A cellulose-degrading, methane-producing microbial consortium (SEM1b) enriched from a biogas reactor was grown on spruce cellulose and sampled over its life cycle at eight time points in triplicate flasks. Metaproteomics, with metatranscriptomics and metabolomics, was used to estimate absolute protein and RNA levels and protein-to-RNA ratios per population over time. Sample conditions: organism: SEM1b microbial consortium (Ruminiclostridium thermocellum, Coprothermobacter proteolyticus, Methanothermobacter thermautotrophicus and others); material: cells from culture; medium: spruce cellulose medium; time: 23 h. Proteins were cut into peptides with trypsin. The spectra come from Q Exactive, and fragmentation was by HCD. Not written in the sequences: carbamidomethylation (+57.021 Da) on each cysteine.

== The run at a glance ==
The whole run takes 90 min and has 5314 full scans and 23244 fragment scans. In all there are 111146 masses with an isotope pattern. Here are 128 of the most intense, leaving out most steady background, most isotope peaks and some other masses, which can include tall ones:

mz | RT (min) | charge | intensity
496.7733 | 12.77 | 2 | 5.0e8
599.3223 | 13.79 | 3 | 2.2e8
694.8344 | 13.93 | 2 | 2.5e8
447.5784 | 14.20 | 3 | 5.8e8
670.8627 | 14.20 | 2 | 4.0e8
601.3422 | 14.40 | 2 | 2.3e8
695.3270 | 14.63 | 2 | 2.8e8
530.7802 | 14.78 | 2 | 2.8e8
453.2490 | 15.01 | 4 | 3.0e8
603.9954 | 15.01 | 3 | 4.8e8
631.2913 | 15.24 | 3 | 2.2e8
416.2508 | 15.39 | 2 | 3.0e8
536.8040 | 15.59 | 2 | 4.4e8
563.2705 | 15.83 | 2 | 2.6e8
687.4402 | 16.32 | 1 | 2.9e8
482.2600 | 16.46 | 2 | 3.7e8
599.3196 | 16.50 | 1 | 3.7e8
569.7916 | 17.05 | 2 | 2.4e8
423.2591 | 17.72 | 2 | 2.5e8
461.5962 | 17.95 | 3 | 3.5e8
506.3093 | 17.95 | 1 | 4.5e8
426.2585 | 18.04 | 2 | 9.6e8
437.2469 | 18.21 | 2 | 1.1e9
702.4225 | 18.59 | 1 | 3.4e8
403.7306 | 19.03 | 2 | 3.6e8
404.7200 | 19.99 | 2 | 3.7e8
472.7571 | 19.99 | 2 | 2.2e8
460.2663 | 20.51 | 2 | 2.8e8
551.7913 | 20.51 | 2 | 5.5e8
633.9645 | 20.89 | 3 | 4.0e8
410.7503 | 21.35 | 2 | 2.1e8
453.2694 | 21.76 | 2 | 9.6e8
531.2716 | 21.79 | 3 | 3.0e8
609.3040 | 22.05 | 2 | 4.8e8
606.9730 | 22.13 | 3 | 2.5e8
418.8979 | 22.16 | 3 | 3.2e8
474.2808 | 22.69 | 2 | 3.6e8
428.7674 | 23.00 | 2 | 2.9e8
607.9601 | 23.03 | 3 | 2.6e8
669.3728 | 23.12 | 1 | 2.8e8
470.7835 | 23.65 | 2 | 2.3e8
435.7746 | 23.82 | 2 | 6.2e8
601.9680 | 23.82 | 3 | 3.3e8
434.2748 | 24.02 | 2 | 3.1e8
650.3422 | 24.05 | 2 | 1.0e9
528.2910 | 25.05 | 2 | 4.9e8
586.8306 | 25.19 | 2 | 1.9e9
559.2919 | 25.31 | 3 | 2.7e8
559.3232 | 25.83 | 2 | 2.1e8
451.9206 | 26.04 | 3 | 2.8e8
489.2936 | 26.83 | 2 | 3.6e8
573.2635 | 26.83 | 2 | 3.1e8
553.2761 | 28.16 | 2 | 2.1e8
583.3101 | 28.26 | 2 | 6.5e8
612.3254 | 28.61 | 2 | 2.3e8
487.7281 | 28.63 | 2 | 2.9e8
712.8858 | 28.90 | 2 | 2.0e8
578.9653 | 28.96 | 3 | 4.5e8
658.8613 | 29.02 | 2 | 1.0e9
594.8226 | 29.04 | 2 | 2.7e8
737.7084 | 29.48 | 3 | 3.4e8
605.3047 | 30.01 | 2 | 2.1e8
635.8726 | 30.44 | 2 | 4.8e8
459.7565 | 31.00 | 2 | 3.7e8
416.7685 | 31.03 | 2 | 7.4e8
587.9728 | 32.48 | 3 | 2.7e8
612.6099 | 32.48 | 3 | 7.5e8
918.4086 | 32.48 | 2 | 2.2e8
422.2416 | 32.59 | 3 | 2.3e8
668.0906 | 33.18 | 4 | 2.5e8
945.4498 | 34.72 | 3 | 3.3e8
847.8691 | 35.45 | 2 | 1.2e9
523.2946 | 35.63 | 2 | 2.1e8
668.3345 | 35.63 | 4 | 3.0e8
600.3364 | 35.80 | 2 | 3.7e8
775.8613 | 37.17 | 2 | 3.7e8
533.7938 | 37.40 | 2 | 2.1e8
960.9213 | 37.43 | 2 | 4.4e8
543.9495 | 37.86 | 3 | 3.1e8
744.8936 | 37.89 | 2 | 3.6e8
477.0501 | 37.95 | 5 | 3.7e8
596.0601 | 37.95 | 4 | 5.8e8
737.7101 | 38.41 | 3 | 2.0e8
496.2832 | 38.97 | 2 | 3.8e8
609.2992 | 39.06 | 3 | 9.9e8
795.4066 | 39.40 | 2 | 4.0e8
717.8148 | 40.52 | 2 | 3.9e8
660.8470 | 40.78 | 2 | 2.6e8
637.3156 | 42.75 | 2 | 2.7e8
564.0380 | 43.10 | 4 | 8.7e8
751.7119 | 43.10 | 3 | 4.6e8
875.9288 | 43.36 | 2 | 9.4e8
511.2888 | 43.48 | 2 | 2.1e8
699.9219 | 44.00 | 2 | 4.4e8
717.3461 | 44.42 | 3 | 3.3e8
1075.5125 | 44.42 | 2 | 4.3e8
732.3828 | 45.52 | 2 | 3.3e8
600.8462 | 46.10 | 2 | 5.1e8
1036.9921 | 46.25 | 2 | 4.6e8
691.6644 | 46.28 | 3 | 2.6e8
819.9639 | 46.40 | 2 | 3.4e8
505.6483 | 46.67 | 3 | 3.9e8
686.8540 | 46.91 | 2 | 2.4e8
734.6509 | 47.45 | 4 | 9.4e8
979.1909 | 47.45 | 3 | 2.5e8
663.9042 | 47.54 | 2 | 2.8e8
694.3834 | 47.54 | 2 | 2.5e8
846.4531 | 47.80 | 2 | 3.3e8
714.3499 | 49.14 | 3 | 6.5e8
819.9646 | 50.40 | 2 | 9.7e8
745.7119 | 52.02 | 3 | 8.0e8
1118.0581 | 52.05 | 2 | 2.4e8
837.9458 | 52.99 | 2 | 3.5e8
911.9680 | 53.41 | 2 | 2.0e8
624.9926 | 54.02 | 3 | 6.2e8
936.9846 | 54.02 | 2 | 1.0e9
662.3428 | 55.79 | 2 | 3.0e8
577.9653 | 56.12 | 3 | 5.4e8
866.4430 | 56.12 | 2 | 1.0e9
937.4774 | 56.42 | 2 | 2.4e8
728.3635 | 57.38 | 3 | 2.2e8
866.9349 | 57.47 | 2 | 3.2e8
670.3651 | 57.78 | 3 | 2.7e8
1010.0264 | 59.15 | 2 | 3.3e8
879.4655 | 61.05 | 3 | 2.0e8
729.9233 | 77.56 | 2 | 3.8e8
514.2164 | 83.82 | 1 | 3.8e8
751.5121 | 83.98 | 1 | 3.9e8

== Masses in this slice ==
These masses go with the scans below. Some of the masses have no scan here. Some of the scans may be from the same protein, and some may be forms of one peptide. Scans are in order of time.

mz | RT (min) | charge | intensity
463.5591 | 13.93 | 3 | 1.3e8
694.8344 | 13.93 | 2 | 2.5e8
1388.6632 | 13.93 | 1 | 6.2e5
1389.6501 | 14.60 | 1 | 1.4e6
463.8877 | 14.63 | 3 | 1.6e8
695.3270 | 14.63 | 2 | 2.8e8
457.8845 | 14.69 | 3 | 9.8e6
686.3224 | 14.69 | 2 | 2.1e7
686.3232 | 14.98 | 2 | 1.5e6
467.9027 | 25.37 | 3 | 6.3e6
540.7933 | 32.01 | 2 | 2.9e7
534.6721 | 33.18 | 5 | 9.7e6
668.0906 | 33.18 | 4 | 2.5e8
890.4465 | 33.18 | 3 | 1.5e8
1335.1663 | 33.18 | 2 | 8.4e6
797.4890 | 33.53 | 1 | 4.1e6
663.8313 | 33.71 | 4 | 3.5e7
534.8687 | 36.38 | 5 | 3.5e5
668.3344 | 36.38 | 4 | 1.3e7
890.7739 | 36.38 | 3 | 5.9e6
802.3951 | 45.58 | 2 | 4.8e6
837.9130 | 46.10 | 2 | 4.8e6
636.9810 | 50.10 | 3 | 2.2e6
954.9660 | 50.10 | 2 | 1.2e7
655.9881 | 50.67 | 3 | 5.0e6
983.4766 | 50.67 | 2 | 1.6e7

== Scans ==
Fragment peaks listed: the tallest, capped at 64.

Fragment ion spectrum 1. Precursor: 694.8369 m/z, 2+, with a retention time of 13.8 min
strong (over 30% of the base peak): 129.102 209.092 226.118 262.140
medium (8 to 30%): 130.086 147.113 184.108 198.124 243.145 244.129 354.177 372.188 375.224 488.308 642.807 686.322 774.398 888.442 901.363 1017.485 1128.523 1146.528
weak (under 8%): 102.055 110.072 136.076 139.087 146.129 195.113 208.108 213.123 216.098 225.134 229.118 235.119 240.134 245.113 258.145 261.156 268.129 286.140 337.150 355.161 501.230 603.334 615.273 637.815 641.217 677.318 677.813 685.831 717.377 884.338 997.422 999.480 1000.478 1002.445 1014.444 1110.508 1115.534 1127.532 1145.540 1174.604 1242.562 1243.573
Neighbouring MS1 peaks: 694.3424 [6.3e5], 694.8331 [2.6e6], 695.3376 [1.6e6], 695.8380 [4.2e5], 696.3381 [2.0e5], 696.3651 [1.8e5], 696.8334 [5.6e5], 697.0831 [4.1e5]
Labelled peaks: 147.113 = y1 +K, 262.140 = y2 +D, 375.224 = y3 +I, 488.308 = y4 +L, 603.334 = y5 +D, 717.377 = y6 +N, 774.398 = y7 +G, 888.442 = y8 +N, 1017.485 = y9 +E, 1146.528 = y10 +E, 637.815 = y11(2+) +K, 243.145 = b2 +NK, 372.188 = b3 +E, 501.230 = b4 +E, 615.273 = b5 +N, 901.363 = b8 +GND, 1014.444 = b9 +L, 1127.532 = b10 +I, 1242.562 = b11 +D, 129.102 = y1-H2O, 130.086 = y1-NH3, 244.129 = y2-H2O, 245.113 = y2-NH3, 999.480 = y9-H2O, 1128.523 = y10-H2O, 225.134 = b2-H2O, 226.118 = b2-NH3, 354.177 = b3-H2O, 355.161 = b3-NH3, 884.338 = b8-NH3, 997.422 = b9-NH3, 1110.508 = b10-NH3, 685.831 = p-H2O(2+), 686.322 = p-NH3(2+), 229.118 = int(DL), 240.134 = int(KE-H2O), 258.145 = int(KE), 102.055 = Imm-E, 1000.478 = y9-H2O 13C, 1243.573 = b11 13C
Best hit: NKEENGNDLIDK
Confidence: very strong
Lower-ranked matches: none in contention
Source protein: Extracellular solute-binding protein family 1 (Cthe_1020, A3DE73, Acetivibrio thermocellus)

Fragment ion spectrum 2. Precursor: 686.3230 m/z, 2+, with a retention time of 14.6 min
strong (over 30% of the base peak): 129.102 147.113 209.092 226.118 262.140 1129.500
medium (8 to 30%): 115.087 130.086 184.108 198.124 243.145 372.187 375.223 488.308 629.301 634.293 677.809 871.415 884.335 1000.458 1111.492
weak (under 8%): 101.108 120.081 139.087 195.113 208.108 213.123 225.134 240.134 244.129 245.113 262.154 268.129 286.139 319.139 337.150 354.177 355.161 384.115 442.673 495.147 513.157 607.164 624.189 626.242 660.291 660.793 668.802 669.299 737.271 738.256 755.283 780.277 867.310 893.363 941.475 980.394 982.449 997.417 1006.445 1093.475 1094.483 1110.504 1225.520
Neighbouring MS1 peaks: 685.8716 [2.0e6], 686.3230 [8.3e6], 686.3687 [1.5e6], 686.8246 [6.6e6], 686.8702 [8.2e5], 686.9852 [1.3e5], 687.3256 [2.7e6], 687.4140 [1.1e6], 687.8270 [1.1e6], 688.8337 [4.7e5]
Labelled peaks: 147.113 = y1 +K, 262.140 = y2 +D, 375.223 = y3 +I, 488.308 = y4 +L, 871.415 = y8, 1000.458 = y9 +E, 1129.500 = y10 +E, 629.301 = y11(2+) +K, 243.145 = b2 +NK, 372.187 = b3 +E, 884.335 = b8, 442.673 = b8(2+), 997.417 = b9 +L, 1110.504 = b10 +I, 129.102 = y1-H2O, 130.086 = y1-NH3, 244.129 = y2-H2O, 245.113 = y2-NH3, 982.449 = y9-H2O, 1111.492 = y10-H2O, 225.134 = b2-H2O, 226.118 = b2-NH3, 354.177 = b3-H2O, 355.161 = b3-NH3, 867.310 = b8-NH3, 980.394 = b9-NH3, 1093.475 = b10-NH3, 677.809 = p-NH3(2+), 384.115 = int(NGN(-17.03)D), 101.108 = Imm-K, 1094.483 = b10-NH3 13C
Best hit: NKEENGN(-17.03)DLIDK
Confidence: weak
Lower-ranked matches: NKEEN(-17.03)GNDLIDK (very weak)
These differ only in where the modification sits.
Source protein: Extracellular solute-binding protein family 1 (Cthe_1020, A3DE73, Acetivibrio thermocellus), if the peptide is right

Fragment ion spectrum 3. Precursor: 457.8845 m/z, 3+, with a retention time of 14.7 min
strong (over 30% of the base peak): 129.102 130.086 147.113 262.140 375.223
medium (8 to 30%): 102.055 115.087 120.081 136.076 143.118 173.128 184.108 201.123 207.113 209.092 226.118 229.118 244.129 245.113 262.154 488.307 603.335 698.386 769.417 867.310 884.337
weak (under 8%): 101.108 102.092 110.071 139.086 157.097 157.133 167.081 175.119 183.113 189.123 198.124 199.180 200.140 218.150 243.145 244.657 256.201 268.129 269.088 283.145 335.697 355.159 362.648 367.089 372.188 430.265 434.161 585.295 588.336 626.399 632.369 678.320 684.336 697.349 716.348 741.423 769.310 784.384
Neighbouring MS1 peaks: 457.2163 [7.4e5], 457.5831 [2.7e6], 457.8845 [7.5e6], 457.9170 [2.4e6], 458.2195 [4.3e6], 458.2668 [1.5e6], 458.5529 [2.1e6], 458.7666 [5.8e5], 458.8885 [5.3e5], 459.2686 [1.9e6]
Labelled peaks: none made
Best hit: not identified

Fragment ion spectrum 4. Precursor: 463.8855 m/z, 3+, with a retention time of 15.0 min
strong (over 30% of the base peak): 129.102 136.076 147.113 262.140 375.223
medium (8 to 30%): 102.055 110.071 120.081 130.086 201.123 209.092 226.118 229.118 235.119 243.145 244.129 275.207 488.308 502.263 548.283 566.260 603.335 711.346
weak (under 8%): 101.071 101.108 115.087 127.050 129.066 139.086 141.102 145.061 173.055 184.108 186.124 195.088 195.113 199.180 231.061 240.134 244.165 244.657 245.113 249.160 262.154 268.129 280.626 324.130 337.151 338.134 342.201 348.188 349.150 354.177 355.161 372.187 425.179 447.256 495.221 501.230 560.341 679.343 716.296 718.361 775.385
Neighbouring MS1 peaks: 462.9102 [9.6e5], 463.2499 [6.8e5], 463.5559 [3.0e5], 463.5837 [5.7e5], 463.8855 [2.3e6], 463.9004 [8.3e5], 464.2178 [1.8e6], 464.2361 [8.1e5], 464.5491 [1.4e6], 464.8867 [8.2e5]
Against scan 1, this peptide measures about 0.98 Da heavier. Shared peaks include scan 1's b2, b3, b4, y1, y2, y3, y4 and y5. Moved by the same mass: that scan's y6 to 718.361, y7 to 775.385.
Labelled peaks: 147.113 = y1 +K, 262.140 = y2 +D, 375.223 = y3 +I, 488.308 = y4 +L, 244.657 = y4(2+), 603.335 = y5 +D, 718.361 = y6 +N(+0.98), 775.385 = y7 +G, 243.145 = b2 +NK, 372.187 = b3 +E, 501.230 = b4 +E, 129.102 = y1-H2O, 130.086 = y1-NH3, 244.129 = y2-H2O, 245.113 = y2-NH3, 226.118 = b2-NH3, 354.177 = b3-H2O, 355.161 = b3-NH3, 145.061 = int(GN(+0.98)-CO), 173.055 = int(GN(+0.98)), 201.123 = int(DL-CO), 229.118 = int(DL), 231.061 = int(N(+0.98)D), 342.201 = int(DLI), 101.108 = Imm-K, 102.055 = Imm-E
Best hit: NKEENGN(+0.98)DLIDK
Confidence: strong
Lower-ranked matches: none in contention
Source protein: Extracellular solute-binding protein family 1 (Cthe_1020, A3DE73, Acetivibrio thermocellus)

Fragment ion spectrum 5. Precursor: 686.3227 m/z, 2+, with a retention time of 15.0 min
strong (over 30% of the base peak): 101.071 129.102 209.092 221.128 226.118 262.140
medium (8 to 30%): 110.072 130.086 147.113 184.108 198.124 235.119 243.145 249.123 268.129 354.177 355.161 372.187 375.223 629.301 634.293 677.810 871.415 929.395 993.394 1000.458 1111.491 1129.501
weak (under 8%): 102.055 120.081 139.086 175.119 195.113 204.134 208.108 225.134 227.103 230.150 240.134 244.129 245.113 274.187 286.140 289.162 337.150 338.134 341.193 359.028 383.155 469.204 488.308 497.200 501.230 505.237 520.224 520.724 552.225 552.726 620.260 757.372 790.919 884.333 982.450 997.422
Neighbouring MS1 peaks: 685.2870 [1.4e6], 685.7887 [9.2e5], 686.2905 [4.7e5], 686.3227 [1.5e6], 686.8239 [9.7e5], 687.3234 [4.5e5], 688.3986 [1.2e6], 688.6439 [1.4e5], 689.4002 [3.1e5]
Against scan 1, the neutral mass is about 17.03 Da lighter. Recurring here: scan 1's b2, b3, b4, y1, y2, y3 and y4. Shifted by that mass: that scan's b8 to 884.333, b9 to 997.422, y7 to 757.372, y8 to 871.415, y9 to 1000.458.
Labelled peaks: 147.113 = y1 +K, 262.140 = y2 +D, 375.223 = y3 +I, 488.308 = y4 +L, 757.372 = y7 +GN(-17.03)D, 871.415 = y8 +N, 1000.458 = y9 +E, 1129.501 = y10 +E, 629.301 = y11(2+) +K, 243.145 = b2 +NK, 372.187 = b3 +E, 501.230 = b4 +E, 884.333 = b8, 997.422 = b9 +L, 129.102 = y1-H2O, 130.086 = y1-NH3, 244.129 = y2-H2O, 245.113 = y2-NH3, 982.450 = y9-H2O, 1111.491 = y10-H2O, 225.134 = b2-H2O, 226.118 = b2-NH3, 354.177 = b3-H2O, 355.161 = b3-NH3, 677.810 = p-NH3(2+), 383.155 = int(GN(-17.03)DL), 102.055 = Imm-E
Best hit: NKEENGN(-17.03)DLIDK
Confidence: moderate
Lower-ranked matches: NKEEN(-17.03)GNDLIDK (very weak)
These differ only in where the modification sits.
Source protein: Extracellular solute-binding protein family 1 (Cthe_1020, A3DE73, Acetivibrio thermocellus), if the peptide is right

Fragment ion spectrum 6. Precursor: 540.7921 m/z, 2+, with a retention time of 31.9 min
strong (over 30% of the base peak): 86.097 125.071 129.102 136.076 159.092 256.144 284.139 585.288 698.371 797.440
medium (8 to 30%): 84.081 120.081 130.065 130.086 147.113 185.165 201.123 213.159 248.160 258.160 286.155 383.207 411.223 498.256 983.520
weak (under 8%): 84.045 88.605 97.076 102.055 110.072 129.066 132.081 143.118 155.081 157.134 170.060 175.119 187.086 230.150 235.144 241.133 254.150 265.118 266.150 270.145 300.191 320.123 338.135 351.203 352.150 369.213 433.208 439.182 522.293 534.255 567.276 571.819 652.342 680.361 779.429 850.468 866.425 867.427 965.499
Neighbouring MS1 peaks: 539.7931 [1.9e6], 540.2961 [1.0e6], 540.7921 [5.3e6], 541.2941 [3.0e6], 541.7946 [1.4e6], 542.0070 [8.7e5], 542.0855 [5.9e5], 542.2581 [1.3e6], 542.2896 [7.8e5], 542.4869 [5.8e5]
Labelled peaks: 147.113 = y1 +K, 248.160 = y2 +T, 411.223 = y3 +Y, 498.256 = y4 +S, 585.288 = y5 +S, 698.371 = y6 +I, 797.440 = y7 +V, 983.520 = y8 +W, 284.139 = b2 +PW, 383.207 = b3 +V, 129.102 = y1-H2O, 130.086 = y1-NH3, 230.150 = y2-H2O, 567.276 = y5-H2O, 680.361 = y6-H2O, 779.429 = y7-H2O, 965.499 = y8-H2O, 652.342 = b6-H2O, 256.144 = a2, 185.165 = int(VI-CO), 201.123 = int(IS), 213.159 = int(VI), 258.160 = int(WV-CO), 265.118 = int(YT), 286.155 = int(WV), 300.191 = int(VIS), 320.123 = int(SSY-H2O), 338.135 = int(SSY), 352.150 = int(SYT), 439.182 = int(SSYT), 84.081 = Imm-K-NH3, 86.097 = Imm-L/I, 136.076 = Imm-Y, 159.092 = Imm-W
Best hit: PWVISSYTK
Confidence: very strong
Lower-ranked matches: none in contention
Source protein: Extracellular solute-binding protein family 1 (Cthe_1020, A3DE73, Acetivibrio thermocellus)

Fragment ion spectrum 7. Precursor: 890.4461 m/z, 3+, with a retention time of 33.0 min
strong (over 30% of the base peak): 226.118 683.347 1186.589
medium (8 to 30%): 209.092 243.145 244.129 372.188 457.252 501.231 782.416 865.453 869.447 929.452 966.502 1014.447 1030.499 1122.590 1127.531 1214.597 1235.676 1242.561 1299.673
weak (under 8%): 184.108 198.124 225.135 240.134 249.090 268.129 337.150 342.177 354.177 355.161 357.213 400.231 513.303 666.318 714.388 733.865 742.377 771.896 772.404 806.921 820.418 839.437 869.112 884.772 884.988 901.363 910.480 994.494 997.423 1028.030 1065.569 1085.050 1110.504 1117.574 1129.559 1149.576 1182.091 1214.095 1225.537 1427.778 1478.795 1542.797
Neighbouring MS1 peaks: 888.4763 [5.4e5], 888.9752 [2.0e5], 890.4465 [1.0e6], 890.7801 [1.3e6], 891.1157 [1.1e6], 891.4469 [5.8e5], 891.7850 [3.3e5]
Compared with scan 1, the neutral mass is about 1280.66 Da heavier. Recurring here: scan 1's b2, b3, b4, b8, b9, b10 and b11. Shifted by that mass: that scan's y1 to 1427.778 (y14 here), y2 to 1542.797 (y15 here).
Labelled peaks: 400.231 = y4, 457.252 = y5 +G, 683.347 = y7 +PE, 342.177 = y7(2+), 782.416 = y8 +V, 929.452 = y9 +M(+15.99), 1030.499 = y10 +T, 1129.559 = y11 +V, 1186.589 = y12 +G, 1299.673 = y13 +I, 1427.778 = y14 +K, 714.388 = y14(2+), 1542.797 = y15 +D, 771.896 = y15(2+), 884.988 = y17(2+) +LI, 1028.030 = y20(2+) +GND, 1085.050 = y21(2+) +N, 1149.576 = y22(2+) +E, 1214.095 = y23(2+) +E, 243.145 = b2 +NK, 372.188 = b3 +E, 501.231 = b4 +E, 901.363 = b8, 1014.447 = b9 +L, 1127.531 = b10 +I, 1242.561 = b11 +D, 742.377 = b13(2+) +KI, 820.418 = b15(2+) +GV, 666.318 = y7-NH3, 865.453 = y9-CH4SO, 966.502 = y10-CH4SO, 1065.569 = y11-CH4SO, 1122.590 = y12-CH4SO, 1235.676 = y13-CH4SO, 1478.795 = y15-CH4SO, 1117.574 = y22-CH4SO(2+), 1182.091 = y23-CH4SO(2+), 225.135 = b2-H2O, 226.118 = b2-NH3, 354.177 = b3-H2O, 355.161 = b3-NH3, 997.423 = b9-NH3, 1110.504 = b10-NH3, 1225.537 = b11-NH3, 733.865 = b13-NH3(2+), 869.112 = p-CH4SO(3+), 884.772 = p-NH3(3+), 244.129 = int(DK), 249.090 = int(TM(+15.99)), 357.213 = int(IDK), 772.404 = y15(2+) 13C, 869.447 = p-CH4SO(3+) 13C, 1214.597 = y23(2+) 13C
Best hit: NKEENGNDLIDKIGVTM(+15.99)VPEGPAGR
Confidence: very strong
Lower-ranked matches: none in contention
Source protein: Extracellular solute-binding protein family 1 (Cthe_1020, A3DE73, Acetivibrio thermocellus)

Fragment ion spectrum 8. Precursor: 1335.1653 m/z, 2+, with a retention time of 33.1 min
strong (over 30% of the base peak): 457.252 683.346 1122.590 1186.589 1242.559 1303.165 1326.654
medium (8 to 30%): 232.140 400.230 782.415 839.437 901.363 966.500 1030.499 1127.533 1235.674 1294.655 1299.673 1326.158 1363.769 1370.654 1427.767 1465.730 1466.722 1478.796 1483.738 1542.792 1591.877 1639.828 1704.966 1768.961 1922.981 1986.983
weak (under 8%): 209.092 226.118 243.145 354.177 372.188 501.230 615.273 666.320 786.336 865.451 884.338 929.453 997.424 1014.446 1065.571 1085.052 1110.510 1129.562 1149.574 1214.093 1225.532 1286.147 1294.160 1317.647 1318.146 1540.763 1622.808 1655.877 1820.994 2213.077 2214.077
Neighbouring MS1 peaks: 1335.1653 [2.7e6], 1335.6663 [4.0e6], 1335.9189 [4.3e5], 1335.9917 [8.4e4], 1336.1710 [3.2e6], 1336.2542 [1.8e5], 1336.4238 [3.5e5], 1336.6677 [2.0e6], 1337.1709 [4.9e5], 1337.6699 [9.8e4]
The same neutral mass as scan 7, in a different charge state and at about the same time. Shared peaks include scan 7's y11, y12, y13, y14, y15, y21(2+), y22(2+) and y23(2+).
Labelled peaks: 232.140 = y2 +GR, 400.230 = y4 +PA, 457.252 = y5 +G, 683.346 = y7 +PE, 782.415 = y8 +V, 929.453 = y9 +M(+15.99), 1030.499 = y10 +T, 1129.562 = y11 +V, 1186.589 = y12 +G, 1299.673 = y13 +I, 1427.767 = y14 +K, 1542.792 = y15 +D, 1655.877 = y16 +I, 1768.961 = y17 +L, 1085.052 = y21(2+), 1149.574 = y22(2+) +E, 1214.093 = y23(2+) +E, 243.145 = b2 +NK, 372.188 = b3 +E, 501.230 = b4 +E, 615.273 = b5 +N, 786.336 = b7 +GN, 901.363 = b8 +D, 1014.446 = b9 +L, 1127.533 = b10 +I, 1242.559 = b11 +D, 1370.654 = b12 +K, 1483.738 = b13 +I, 1540.763 = b14 +G, 1639.828 = b15 +V, 1986.983 = b18 +TM(+15.99)V, 2213.077 = b20 +PE, 666.320 = y7-NH3, 865.451 = y9-CH4SO, 966.500 = y10-CH4SO, 1065.571 = y11-CH4SO, 1122.590 = y12-CH4SO, 1235.674 = y13-CH4SO, 1363.769 = y14-CH4SO, 1478.796 = y15-CH4SO, 1591.877 = y16-CH4SO, 1704.966 = y17-CH4SO, 226.118 = b2-NH3, 354.177 = b3-H2O, 884.338 = b8-NH3, 997.424 = b9-NH3, 1110.510 = b10-NH3, 1225.532 = b11-NH3, 1465.730 = b13-H2O, 1466.722 = b13-NH3, 1622.808 = b15-NH3, 1922.981 = b18-CH4SO, 1303.165 = p-CH4SO(2+), 1326.158 = p-H2O(2+), 1326.654 = p-NH3(2+), 2214.077 = b20 13C
Best hit: NKEENGNDLIDKIGVTM(+15.99)VPEGPAGR
Confidence: very strong
Lower-ranked matches: none in contention
Source protein: Extracellular solute-binding protein family 1 (Cthe_1020, A3DE73, Acetivibrio thermocellus)

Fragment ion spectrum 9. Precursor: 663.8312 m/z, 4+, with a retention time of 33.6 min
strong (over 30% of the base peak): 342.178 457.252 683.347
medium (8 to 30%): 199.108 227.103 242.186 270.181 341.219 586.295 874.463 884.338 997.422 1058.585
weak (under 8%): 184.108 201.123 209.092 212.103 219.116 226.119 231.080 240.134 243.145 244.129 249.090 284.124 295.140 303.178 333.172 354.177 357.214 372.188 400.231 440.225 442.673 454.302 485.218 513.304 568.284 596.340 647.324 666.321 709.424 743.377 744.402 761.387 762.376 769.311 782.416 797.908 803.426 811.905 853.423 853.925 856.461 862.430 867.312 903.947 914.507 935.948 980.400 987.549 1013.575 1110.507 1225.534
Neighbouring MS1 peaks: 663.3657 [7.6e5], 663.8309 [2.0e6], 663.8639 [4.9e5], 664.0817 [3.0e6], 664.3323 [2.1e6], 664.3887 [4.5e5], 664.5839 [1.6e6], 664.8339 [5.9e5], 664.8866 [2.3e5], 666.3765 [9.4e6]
Labelled peaks: 303.178 = y3 +AGR, 400.231 = y4 +P, 457.252 = y5 +G, 586.295 = y6 +E, 683.347 = y7 +P, 342.178 = y7(2+), 782.416 = y8 +V, 243.145 = b2 +NK, 372.188 = b3 +E, 769.311 = b7, 884.338 = b8 +D, 442.673 = b8(2+), 997.422 = b9 +L, 1110.507 = b10 +I, 1225.534 = b11 +D, 762.376 = b14(2+) +KIG, 811.905 = b15(2+) +V, 862.430 = b16(2+) +T, 935.948 = b17(2+) +M(+15.99), 440.225 = y5-NH3, 568.284 = y6-H2O, 666.321 = y7-NH3, 333.172 = y7-H2O(2+), 226.119 = b2-NH3, 354.177 = b3-H2O, 867.312 = b8-NH3, 980.400 = b9-NH3, 853.423 = b16-H2O(2+), 199.108 = int(PE-CO), 201.123 = int(VT), 209.092 = int(PE-H2O), 227.103 = int(PE), 231.080 = int(TM(+15.99)-H2O), 242.186 = int(KI), 244.129 = int(DK), 249.090 = int(TM(+15.99)), 270.181 = int(IGV), 284.124 = int(PEG), 357.214 = int(IDK), 853.925 = b16-H2O(2+) 13C
Best hit: NKEENGN(-17.03)DLIDKIGVTM(+15.99)VPEGPAGR
Confidence: very weak
Lower-ranked matches: NKEEN(-17.03)GNDLIDKIGVTM(+15.99)VPEGPAGR (very weak)
These differ only in where the modification sits.
Source protein: Extracellular solute-binding protein family 1 (Cthe_1020, A3DE73, Acetivibrio thermocellus), if the peptide is right

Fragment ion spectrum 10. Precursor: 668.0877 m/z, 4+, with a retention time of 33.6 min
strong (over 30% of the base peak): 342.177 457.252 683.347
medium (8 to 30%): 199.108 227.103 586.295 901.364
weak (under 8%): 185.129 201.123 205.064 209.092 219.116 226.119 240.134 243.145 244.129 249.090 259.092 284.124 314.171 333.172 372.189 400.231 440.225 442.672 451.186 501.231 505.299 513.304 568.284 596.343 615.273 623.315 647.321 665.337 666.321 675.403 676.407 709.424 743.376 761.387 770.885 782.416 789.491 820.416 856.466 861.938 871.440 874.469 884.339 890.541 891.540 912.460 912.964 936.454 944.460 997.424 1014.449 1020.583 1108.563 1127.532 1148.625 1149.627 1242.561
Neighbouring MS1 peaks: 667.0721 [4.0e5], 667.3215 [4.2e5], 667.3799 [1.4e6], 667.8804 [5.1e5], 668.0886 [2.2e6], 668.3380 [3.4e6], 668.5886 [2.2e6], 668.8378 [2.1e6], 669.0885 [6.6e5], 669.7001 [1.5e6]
The same neutral mass as scan 7, in a different charge state. Shared peaks include scan 7's b10, b11, b15(2+), y4, y5, y7, y7(2+) and y8.
Labelled peaks: 400.231 = y4, 457.252 = y5 +G, 586.295 = y6 +E, 683.347 = y7 +P, 342.177 = y7(2+), 782.416 = y8 +V, 243.145 = b2 +NK, 372.189 = b3 +E, 501.231 = b4 +E, 615.273 = b5 +N, 901.364 = b8 +GND, 451.186 = b8(2+), 1014.449 = b9 +L, 1127.532 = b10 +I, 1242.561 = b11 +D, 770.885 = b14(2+) +KIG, 820.416 = b15(2+) +V, 944.460 = b17(2+) +TM(+15.99), 440.225 = y5-NH3, 568.284 = y6-H2O, 665.337 = y7-H2O, 666.321 = y7-NH3, 333.172 = y7-H2O(2+), 226.119 = b2-NH3, 884.339 = b8-NH3, 442.672 = b8-NH3(2+), 997.424 = b9-NH3, 861.938 = b16-H2O(2+), 199.108 = int(PE-CO), 201.123 = int(VT), 209.092 = int(PE-H2O), 227.103 = int(PE), 244.129 = int(DK), 249.090 = int(TM(+15.99)), 259.092 = int(EE), 284.124 = int(PEG)
Best hit: NKEENGNDLIDKIGVTM(+15.99)VPEGPAGR
Confidence: very strong
Lower-ranked matches: none in contention
Source protein: Extracellular solute-binding protein family 1 (Cthe_1020, A3DE73, Acetivibrio thermocellus)

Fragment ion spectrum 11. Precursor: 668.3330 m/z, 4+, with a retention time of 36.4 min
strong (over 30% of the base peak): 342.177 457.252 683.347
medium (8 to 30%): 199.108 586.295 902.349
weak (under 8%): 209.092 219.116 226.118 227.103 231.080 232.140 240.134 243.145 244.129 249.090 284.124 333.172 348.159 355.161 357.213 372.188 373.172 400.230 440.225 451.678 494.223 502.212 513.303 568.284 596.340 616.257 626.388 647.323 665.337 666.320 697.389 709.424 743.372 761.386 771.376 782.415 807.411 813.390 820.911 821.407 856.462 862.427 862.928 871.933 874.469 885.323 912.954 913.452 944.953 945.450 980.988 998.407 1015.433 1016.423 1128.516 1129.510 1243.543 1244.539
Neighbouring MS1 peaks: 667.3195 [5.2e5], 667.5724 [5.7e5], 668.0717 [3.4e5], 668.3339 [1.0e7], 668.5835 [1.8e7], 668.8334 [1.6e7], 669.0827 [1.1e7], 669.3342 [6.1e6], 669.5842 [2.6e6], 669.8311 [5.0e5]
Compared with scan 10, this peptide measures about 0.98 Da heavier. The peaks in common include scan 10's y4, y5, y6, y7, y7(2+) and y8. Shifted by that mass: that scan's b2 to 244.129, b3 to 373.172, b4 to 502.212, b5 to 616.257, b8 to 902.349.
Labelled peaks: 232.140 = y2 +GR, 400.230 = y4 +PA, 457.252 = y5 +G, 586.295 = y6 +E, 683.347 = y7 +P, 342.177 = y7(2+), 782.415 = y8 +V, 244.129 = b2 +N(+0.98)K, 373.172 = b3 +E, 502.212 = b4 +E, 616.257 = b5 +N, 902.349 = b8 +GND, 451.678 = b8(2+), 1015.433 = b9 +L, 1128.516 = b10 +I, 1243.543 = b11 +D, 771.376 = b14(2+) +KIG, 820.911 = b15(2+) +V, 944.953 = b17(2+) +TM(+15.99), 440.225 = y5-NH3, 568.284 = y6-H2O, 665.337 = y7-H2O, 666.320 = y7-NH3, 333.172 = y7-H2O(2+), 226.118 = b2-H2O, 227.103 = b2-NH3, 355.161 = b3-H2O, 885.323 = b8-NH3, 998.407 = b9-NH3, 862.427 = b16-H2O(2+), 862.928 = b16-NH3(2+), 231.080 = int(TM(+15.99)-H2O), 249.090 = int(TM(+15.99)), 284.124 = int(PEG), 348.159 = int(VTM(+15.99)), 357.213 = int(IDK), 821.407 = b15(2+) 13C, 945.450 = b17(2+) 13C, 1129.510 = b10 13C, 1244.539 = b11 13C
Best hit: N(+0.98)KEENGNDLIDKIGVTM(+15.99)VPEGPAGR
Confidence: strong
Lower-ranked matches: NKEEN(+0.98)GNDLIDKIGVTM(+15.99)VPEGPAGR (very weak)
These differ only in where the modification sits.
Source protein: Extracellular solute-binding protein family 1 (Cthe_1020, A3DE73, Acetivibrio thermocellus)

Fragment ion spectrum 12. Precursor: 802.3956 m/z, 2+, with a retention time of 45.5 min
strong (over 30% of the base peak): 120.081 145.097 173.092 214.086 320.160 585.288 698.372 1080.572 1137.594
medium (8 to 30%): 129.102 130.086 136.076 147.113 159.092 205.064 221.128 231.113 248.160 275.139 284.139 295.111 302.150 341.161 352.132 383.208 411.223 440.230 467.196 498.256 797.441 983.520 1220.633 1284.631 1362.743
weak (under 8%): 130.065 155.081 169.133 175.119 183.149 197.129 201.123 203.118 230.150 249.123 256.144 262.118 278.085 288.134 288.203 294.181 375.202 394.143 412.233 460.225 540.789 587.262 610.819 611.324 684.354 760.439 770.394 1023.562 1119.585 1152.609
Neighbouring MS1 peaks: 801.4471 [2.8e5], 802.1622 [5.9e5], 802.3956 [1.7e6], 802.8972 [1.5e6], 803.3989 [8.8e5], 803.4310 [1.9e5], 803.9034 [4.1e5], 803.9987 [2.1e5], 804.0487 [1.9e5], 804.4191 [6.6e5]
Relative to scan 6, this peptide measures about 523.21 Da heavier. The peaks in common include scan 6's y1, y2, y3, y4, y5, y6, y7 and y8.
Labelled peaks: 147.113 = y1 +K, 248.160 = y2 +T, 411.223 = y3 +Y, 498.256 = y4 +S, 585.288 = y5 +S, 698.372 = y6 +I, 797.441 = y7 +V, 983.520 = y8 +W, 1080.572 = y9 +P, 540.789 = y9(2+), 1137.594 = y10 +G, 1284.631 = y11 +M(+15.99), 173.092 = b2 +TA, 320.160 = b3 +F, 467.196 = b4 +M(+15.99), 129.102 = y1-H2O, 130.086 = y1-NH3, 230.150 = y2-H2O, 1119.585 = y10-H2O, 1220.633 = y11-CH4SO, 155.081 = b2-H2O, 302.150 = b3-H2O, 145.097 = a2, 770.394 = p-CH4SO(2+), 201.123 = int(IS), 205.064 = int(M(+15.99)G), 256.144 = int(PW-CO), 284.139 = int(PW), 295.111 = int(FM(+15.99)), 341.161 = int(GPW), 352.132 = int(FM(+15.99)G), 383.208 = int(PWV), 440.230 = int(GPWV), 120.081 = Imm-F, 136.076 = Imm-Y, 159.092 = Imm-W
Best hit: TAFM(+15.99)GPWVISSYTK
Confidence: very strong
Lower-ranked matches: none in contention
Source protein: Extracellular solute-binding protein family 1 (Cthe_1020, A3DE73, Acetivibrio thermocellus)

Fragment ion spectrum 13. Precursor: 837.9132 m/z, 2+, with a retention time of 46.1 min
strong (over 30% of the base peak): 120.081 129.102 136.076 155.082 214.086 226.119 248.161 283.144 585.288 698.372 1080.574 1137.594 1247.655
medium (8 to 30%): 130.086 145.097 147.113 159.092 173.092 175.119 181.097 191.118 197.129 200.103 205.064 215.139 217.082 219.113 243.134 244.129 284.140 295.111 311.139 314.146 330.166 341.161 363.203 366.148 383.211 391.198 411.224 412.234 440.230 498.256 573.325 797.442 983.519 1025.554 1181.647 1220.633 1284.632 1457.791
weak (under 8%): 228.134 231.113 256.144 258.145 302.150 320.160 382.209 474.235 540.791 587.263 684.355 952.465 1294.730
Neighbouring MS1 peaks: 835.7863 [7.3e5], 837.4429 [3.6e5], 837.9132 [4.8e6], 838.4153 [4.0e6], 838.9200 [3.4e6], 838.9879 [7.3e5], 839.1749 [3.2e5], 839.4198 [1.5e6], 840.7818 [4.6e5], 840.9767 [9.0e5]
Against scan 12, this peptide measures about 71.04 Da heavier. Shared peaks include that scan's y5, y6, y7, y8, y9, y9(2+), y10 and y11. Shifted by that mass: scan 12's b2 to 244.129 (b3 here), b3 to 391.198 (b4 here).
Labelled peaks: 147.113 = y1 +K, 248.161 = y2 +T, 411.224 = y3 +Y, 498.256 = y4 +S, 585.288 = y5 +S, 698.372 = y6 +I, 797.442 = y7 +V, 983.519 = y8 +W, 1080.574 = y9 +P, 540.791 = y9(2+), 1137.594 = y10 +G, 1284.632 = y11 +M(+15.99), 173.092 = b2 +AT, 244.129 = b3 +A, 391.198 = b4 +F, 129.102 = y1-H2O, 130.086 = y1-NH3, 1220.633 = y11-CH4SO, 155.082 = b2-H2O, 226.119 = b3-H2O, 474.235 = b5-CH4SO, 145.097 = a2, 363.203 = a4, 191.118 = int(AF-CO), 205.064 = int(M(+15.99)G), 219.113 = int(AF), 256.144 = int(PW-CO), 284.140 = int(PW), 295.111 = int(FM(+15.99)), 302.150 = int(TAF-H2O), 320.160 = int(TAF), 341.161 = int(GPW), 366.148 = int(AFM(+15.99)), 383.211 = int(PWV), 440.230 = int(GPWV), 120.081 = Imm-F, 136.076 = Imm-Y, 159.092 = Imm-W
Best hit: ATAFM(+15.99)GPWVISSYTK
Confidence: very strong
Lower-ranked matches: none in contention
Source protein: Extracellular solute-binding protein family 1 (Cthe_1020, A3DE73, Acetivibrio thermocellus)

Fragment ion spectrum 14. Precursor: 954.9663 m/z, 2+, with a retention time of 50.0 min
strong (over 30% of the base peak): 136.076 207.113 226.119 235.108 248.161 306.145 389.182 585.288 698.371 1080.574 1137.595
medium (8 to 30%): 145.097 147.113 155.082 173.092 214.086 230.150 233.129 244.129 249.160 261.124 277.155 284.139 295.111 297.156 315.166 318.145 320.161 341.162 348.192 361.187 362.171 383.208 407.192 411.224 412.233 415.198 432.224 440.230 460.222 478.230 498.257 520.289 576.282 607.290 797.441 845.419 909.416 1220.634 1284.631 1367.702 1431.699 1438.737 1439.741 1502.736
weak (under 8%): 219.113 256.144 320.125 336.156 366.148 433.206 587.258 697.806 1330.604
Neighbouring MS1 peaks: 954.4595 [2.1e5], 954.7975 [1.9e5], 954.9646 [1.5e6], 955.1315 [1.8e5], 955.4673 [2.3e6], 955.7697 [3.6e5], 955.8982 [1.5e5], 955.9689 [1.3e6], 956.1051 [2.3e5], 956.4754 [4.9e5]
Compared with scan 13, this peptide measures about 234.11 Da heavier. Shared peaks include that scan's y3, y4, y5, y6, y7, y9, y10 and y11. Shifted by that mass: that scan's b2 to 407.192 (b4 here), b3 to 478.230 (b5 here).
Labelled peaks: 147.113 = y1 +K, 248.161 = y2 +T, 411.224 = y3 +Y, 498.257 = y4 +S, 585.288 = y5 +S, 698.371 = y6 +I, 797.441 = y7 +V, 1080.574 = y9 +PW, 1137.595 = y10 +G, 1284.631 = y11 +M(+15.99), 1431.699 = y12 +F, 1502.736 = y13 +A, 235.108 = b2 +AY, 306.145 = b3 +A, 407.192 = b4 +T, 478.230 = b5 +A, 230.150 = y2-H2O, 1220.634 = y11-CH4SO, 1367.702 = y12-CH4SO, 1438.737 = y13-CH4SO, 389.182 = b4-H2O, 460.222 = b5-H2O, 607.290 = b6-H2O, 207.113 = a2, 145.097 = int(AT-CO), 155.082 = int(GP), 173.092 = int(AT), 219.113 = int(AF), 226.119 = int(ATA-H2O), 244.129 = int(ATA), 256.144 = int(PW-CO), 284.139 = int(PW), 295.111 = int(FM(+15.99)), 318.145 = int(YAT-H2O), 320.161 = int(TAF), 336.156 = int(YAT), 341.162 = int(GPW), 366.148 = int(AFM(+15.99)), 383.208 = int(PWV), 440.230 = int(GPWV), 136.076 = Imm-Y, 1439.741 = y13-CH4SO 13C
Best hit: AYATAFM(+15.99)GPWVISSYTK
Confidence: very strong
Lower-ranked matches: none in contention
Source protein: Extracellular solute-binding protein family 1 (Cthe_1020, A3DE73, Acetivibrio thermocellus)

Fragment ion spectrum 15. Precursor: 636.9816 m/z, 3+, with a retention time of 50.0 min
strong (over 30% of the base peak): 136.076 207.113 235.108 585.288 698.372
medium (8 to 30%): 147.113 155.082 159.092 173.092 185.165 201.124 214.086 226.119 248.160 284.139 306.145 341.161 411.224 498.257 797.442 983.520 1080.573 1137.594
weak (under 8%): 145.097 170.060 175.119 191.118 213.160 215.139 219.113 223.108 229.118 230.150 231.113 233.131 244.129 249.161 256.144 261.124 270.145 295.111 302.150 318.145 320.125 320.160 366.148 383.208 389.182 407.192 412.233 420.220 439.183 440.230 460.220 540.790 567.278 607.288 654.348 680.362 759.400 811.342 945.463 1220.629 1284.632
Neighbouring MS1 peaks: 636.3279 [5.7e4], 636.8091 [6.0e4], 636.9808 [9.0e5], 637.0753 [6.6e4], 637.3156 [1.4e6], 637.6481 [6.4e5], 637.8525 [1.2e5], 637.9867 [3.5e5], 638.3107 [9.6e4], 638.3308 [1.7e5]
Same neutral mass as scan 14, in a different charge state and at about the same time. The peaks in common include scan 14's y3, y4, y5, y6, y7, y9, y10 and y11.
Labelled peaks: 147.113 = y1 +K, 248.160 = y2 +T, 411.224 = y3 +Y, 498.257 = y4 +S, 585.288 = y5 +S, 698.372 = y6 +I, 797.442 = y7 +V, 983.520 = y8 +W, 1080.573 = y9 +P, 540.790 = y9(2+), 1137.594 = y10 +G, 1284.632 = y11 +M(+15.99), 235.108 = b2 +AY, 306.145 = b3 +A, 407.192 = b4 +T, 230.150 = y2-H2O, 567.278 = y5-H2O, 284.139 = y5-H2O(2+), 680.362 = y6-H2O, 1220.629 = y11-CH4SO, 389.182 = b4-H2O, 460.220 = b5-H2O, 607.288 = b6-H2O, 811.342 = b8-H2O, 207.113 = a2, 145.097 = int(AT-CO), 155.082 = int(GP), 173.092 = int(AT), 185.165 = int(VI-CO), 191.118 = int(AF-CO), 201.124 = int(IS), 213.160 = int(VI), 219.113 = int(AF), 226.119 = int(ATA-H2O), 244.129 = int(ATA), 295.111 = int(FM(+15.99)), 302.150 = int(TAF-H2O), 320.160 = int(TAF), 341.161 = int(GPW), 366.148 = int(AFM(+15.99)), 383.208 = int(PWV), 439.183 = int(SSYT), 440.230 = int(GPWV), 136.076 = Imm-Y, 159.092 = Imm-W
Best hit: AYATAFM(+15.99)GPWVISSYTK
Confidence: very strong
Lower-ranked matches: none in contention
Source protein: Extracellular solute-binding protein family 1 (Cthe_1020, A3DE73, Acetivibrio thermocellus)

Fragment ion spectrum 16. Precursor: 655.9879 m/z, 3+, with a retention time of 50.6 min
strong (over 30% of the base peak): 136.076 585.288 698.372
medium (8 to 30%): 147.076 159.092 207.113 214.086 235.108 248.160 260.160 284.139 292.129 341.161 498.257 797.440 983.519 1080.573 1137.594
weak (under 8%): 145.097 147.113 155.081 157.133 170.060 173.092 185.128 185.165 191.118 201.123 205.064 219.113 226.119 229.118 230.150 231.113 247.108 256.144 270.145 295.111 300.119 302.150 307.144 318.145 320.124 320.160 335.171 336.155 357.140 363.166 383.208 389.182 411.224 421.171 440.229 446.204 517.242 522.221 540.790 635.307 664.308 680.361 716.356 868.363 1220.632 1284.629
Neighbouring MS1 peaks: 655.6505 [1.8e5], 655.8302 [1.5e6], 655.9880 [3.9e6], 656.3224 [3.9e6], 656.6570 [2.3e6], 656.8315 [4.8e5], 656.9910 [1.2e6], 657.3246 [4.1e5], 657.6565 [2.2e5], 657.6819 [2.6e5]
Relative to scan 15, this peptide measures about 57.02 Da heavier. The peaks in common include that scan's y5, y6, y7, y8, y9, y9(2+), y10 and y11. Shifted by that mass: that scan's b2 to 292.129 (b3 here), b3 to 363.166 (b4 here).
Labelled peaks: 147.113 = y1 +K, 248.160 = y2 +T, 411.224 = y3 +Y, 498.257 = y4 +S, 585.288 = y5 +S, 698.372 = y6 +I, 797.440 = y7 +V, 983.519 = y8 +W, 1080.573 = y9 +P, 540.790 = y9(2+), 1137.594 = y10 +G, 1284.629 = y11 +M(+15.99), 716.356 = y12(2+) +F, 292.129 = b3 +GAY, 363.166 = b4 +A, 230.150 = y2-H2O, 284.139 = y5-H2O(2+), 680.361 = y6-H2O, 1220.632 = y11-CH4SO, 446.204 = b5-H2O, 517.242 = b6-H2O, 664.308 = b7-H2O, 868.363 = b9-H2O, 335.171 = a4, 145.097 = int(AT-CO), 155.081 = int(GP), 173.092 = int(AT), 191.118 = int(AF-CO), 201.123 = int(IS), 205.064 = int(M(+15.99)G), 207.113 = int(AY-CO), 219.113 = int(AF), 235.108 = int(AY), 295.111 = int(FM(+15.99)), 302.150 = int(TAF-H2O), 318.145 = int(YAT-H2O), 320.160 = int(TAF), 336.155 = int(YAT), 341.161 = int(GPW), 383.208 = int(PWV), 440.229 = int(GPWV), 136.076 = Imm-Y, 159.092 = Imm-W
Best hit: GAYATAFM(+15.99)GPWVISSYTK
Confidence: very strong
Lower-ranked matches: none in contention
Source protein: Extracellular solute-binding protein family 1 (Cthe_1020, A3DE73, Acetivibrio thermocellus)

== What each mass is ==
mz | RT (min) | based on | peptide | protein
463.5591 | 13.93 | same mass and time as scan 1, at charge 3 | NKEENGNDLIDK | Extracellular solute-binding protein family 1 (A3DE73)
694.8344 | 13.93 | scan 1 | NKEENGNDLIDK | Extracellular solute-binding protein family 1 (A3DE73)
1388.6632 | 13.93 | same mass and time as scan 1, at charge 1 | NKEENGNDLIDK | Extracellular solute-binding protein family 1 (A3DE73)
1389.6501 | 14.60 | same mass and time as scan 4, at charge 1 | NKEENGN(+0.98)DLIDK | Extracellular solute-binding protein family 1 (A3DE73)
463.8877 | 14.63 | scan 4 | NKEENGN(+0.98)DLIDK | Extracellular solute-binding protein family 1 (A3DE73)
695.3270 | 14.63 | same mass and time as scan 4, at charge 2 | NKEENGN(+0.98)DLIDK | Extracellular solute-binding protein family 1 (A3DE73)
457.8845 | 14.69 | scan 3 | unlabelled | -
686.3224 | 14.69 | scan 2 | NKEENGN(-17.03)DLIDK (only a guess) | Extracellular solute-binding protein family 1 (A3DE73), if the peptide is right
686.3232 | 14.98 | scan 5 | NKEENGN(-17.03)DLIDK (uncertain) | Extracellular solute-binding protein family 1 (A3DE73), if the peptide is right
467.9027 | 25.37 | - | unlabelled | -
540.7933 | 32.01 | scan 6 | PWVISSYTK | Extracellular solute-binding protein family 1 (A3DE73)
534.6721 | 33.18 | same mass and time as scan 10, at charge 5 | NKEENGNDLIDKIGVTM(+15.99)VPEGPAGR | Extracellular solute-binding protein family 1 (A3DE73)
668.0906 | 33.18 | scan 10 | NKEENGNDLIDKIGVTM(+15.99)VPEGPAGR | Extracellular solute-binding protein family 1 (A3DE73)
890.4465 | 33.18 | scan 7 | NKEENGNDLIDKIGVTM(+15.99)VPEGPAGR | Extracellular solute-binding protein family 1 (A3DE73)
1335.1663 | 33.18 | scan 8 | NKEENGNDLIDKIGVTM(+15.99)VPEGPAGR | Extracellular solute-binding protein family 1 (A3DE73)
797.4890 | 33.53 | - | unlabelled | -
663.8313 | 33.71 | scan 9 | NKEENGN(-17.03)DLIDKIGVTM(+15.99)VPEGPAGR (only a guess) | Extracellular solute-binding protein family 1 (A3DE73), if the peptide is right
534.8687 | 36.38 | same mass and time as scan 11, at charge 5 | N(+0.98)KEENGNDLIDKIGVTM(+15.99)VPEGPAGR (site uncertain) | Extracellular solute-binding protein family 1 (A3DE73)
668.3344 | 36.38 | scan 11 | N(+0.98)KEENGNDLIDKIGVTM(+15.99)VPEGPAGR (site uncertain) | Extracellular solute-binding protein family 1 (A3DE73)
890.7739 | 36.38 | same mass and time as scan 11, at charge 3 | N(+0.98)KEENGNDLIDKIGVTM(+15.99)VPEGPAGR (site uncertain) | Extracellular solute-binding protein family 1 (A3DE73)
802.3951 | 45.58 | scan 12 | TAFM(+15.99)GPWVISSYTK | Extracellular solute-binding protein family 1 (A3DE73)
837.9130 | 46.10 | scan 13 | ATAFM(+15.99)GPWVISSYTK | Extracellular solute-binding protein family 1 (A3DE73)
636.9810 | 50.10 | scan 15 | AYATAFM(+15.99)GPWVISSYTK | Extracellular solute-binding protein family 1 (A3DE73)
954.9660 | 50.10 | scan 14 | AYATAFM(+15.99)GPWVISSYTK | Extracellular solute-binding protein family 1 (A3DE73)
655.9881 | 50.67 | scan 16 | GAYATAFM(+15.99)GPWVISSYTK | Extracellular solute-binding protein family 1 (A3DE73)
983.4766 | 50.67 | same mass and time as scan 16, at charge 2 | GAYATAFM(+15.99)GPWVISSYTK | Extracellular solute-binding protein family 1 (A3DE73)

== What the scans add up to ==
- Scans 1, 4, 6, 7, 8, 10, 11, 12, 13, 14, 15 and 16: 7 peptides of Extracellular solute-binding protein family 1 (Cthe_1020, A3DE73, Acetivibrio thermocellus). These scans cover residues 286-328 of its 459 residues. Scans 2, 5 and 9 may belong here too.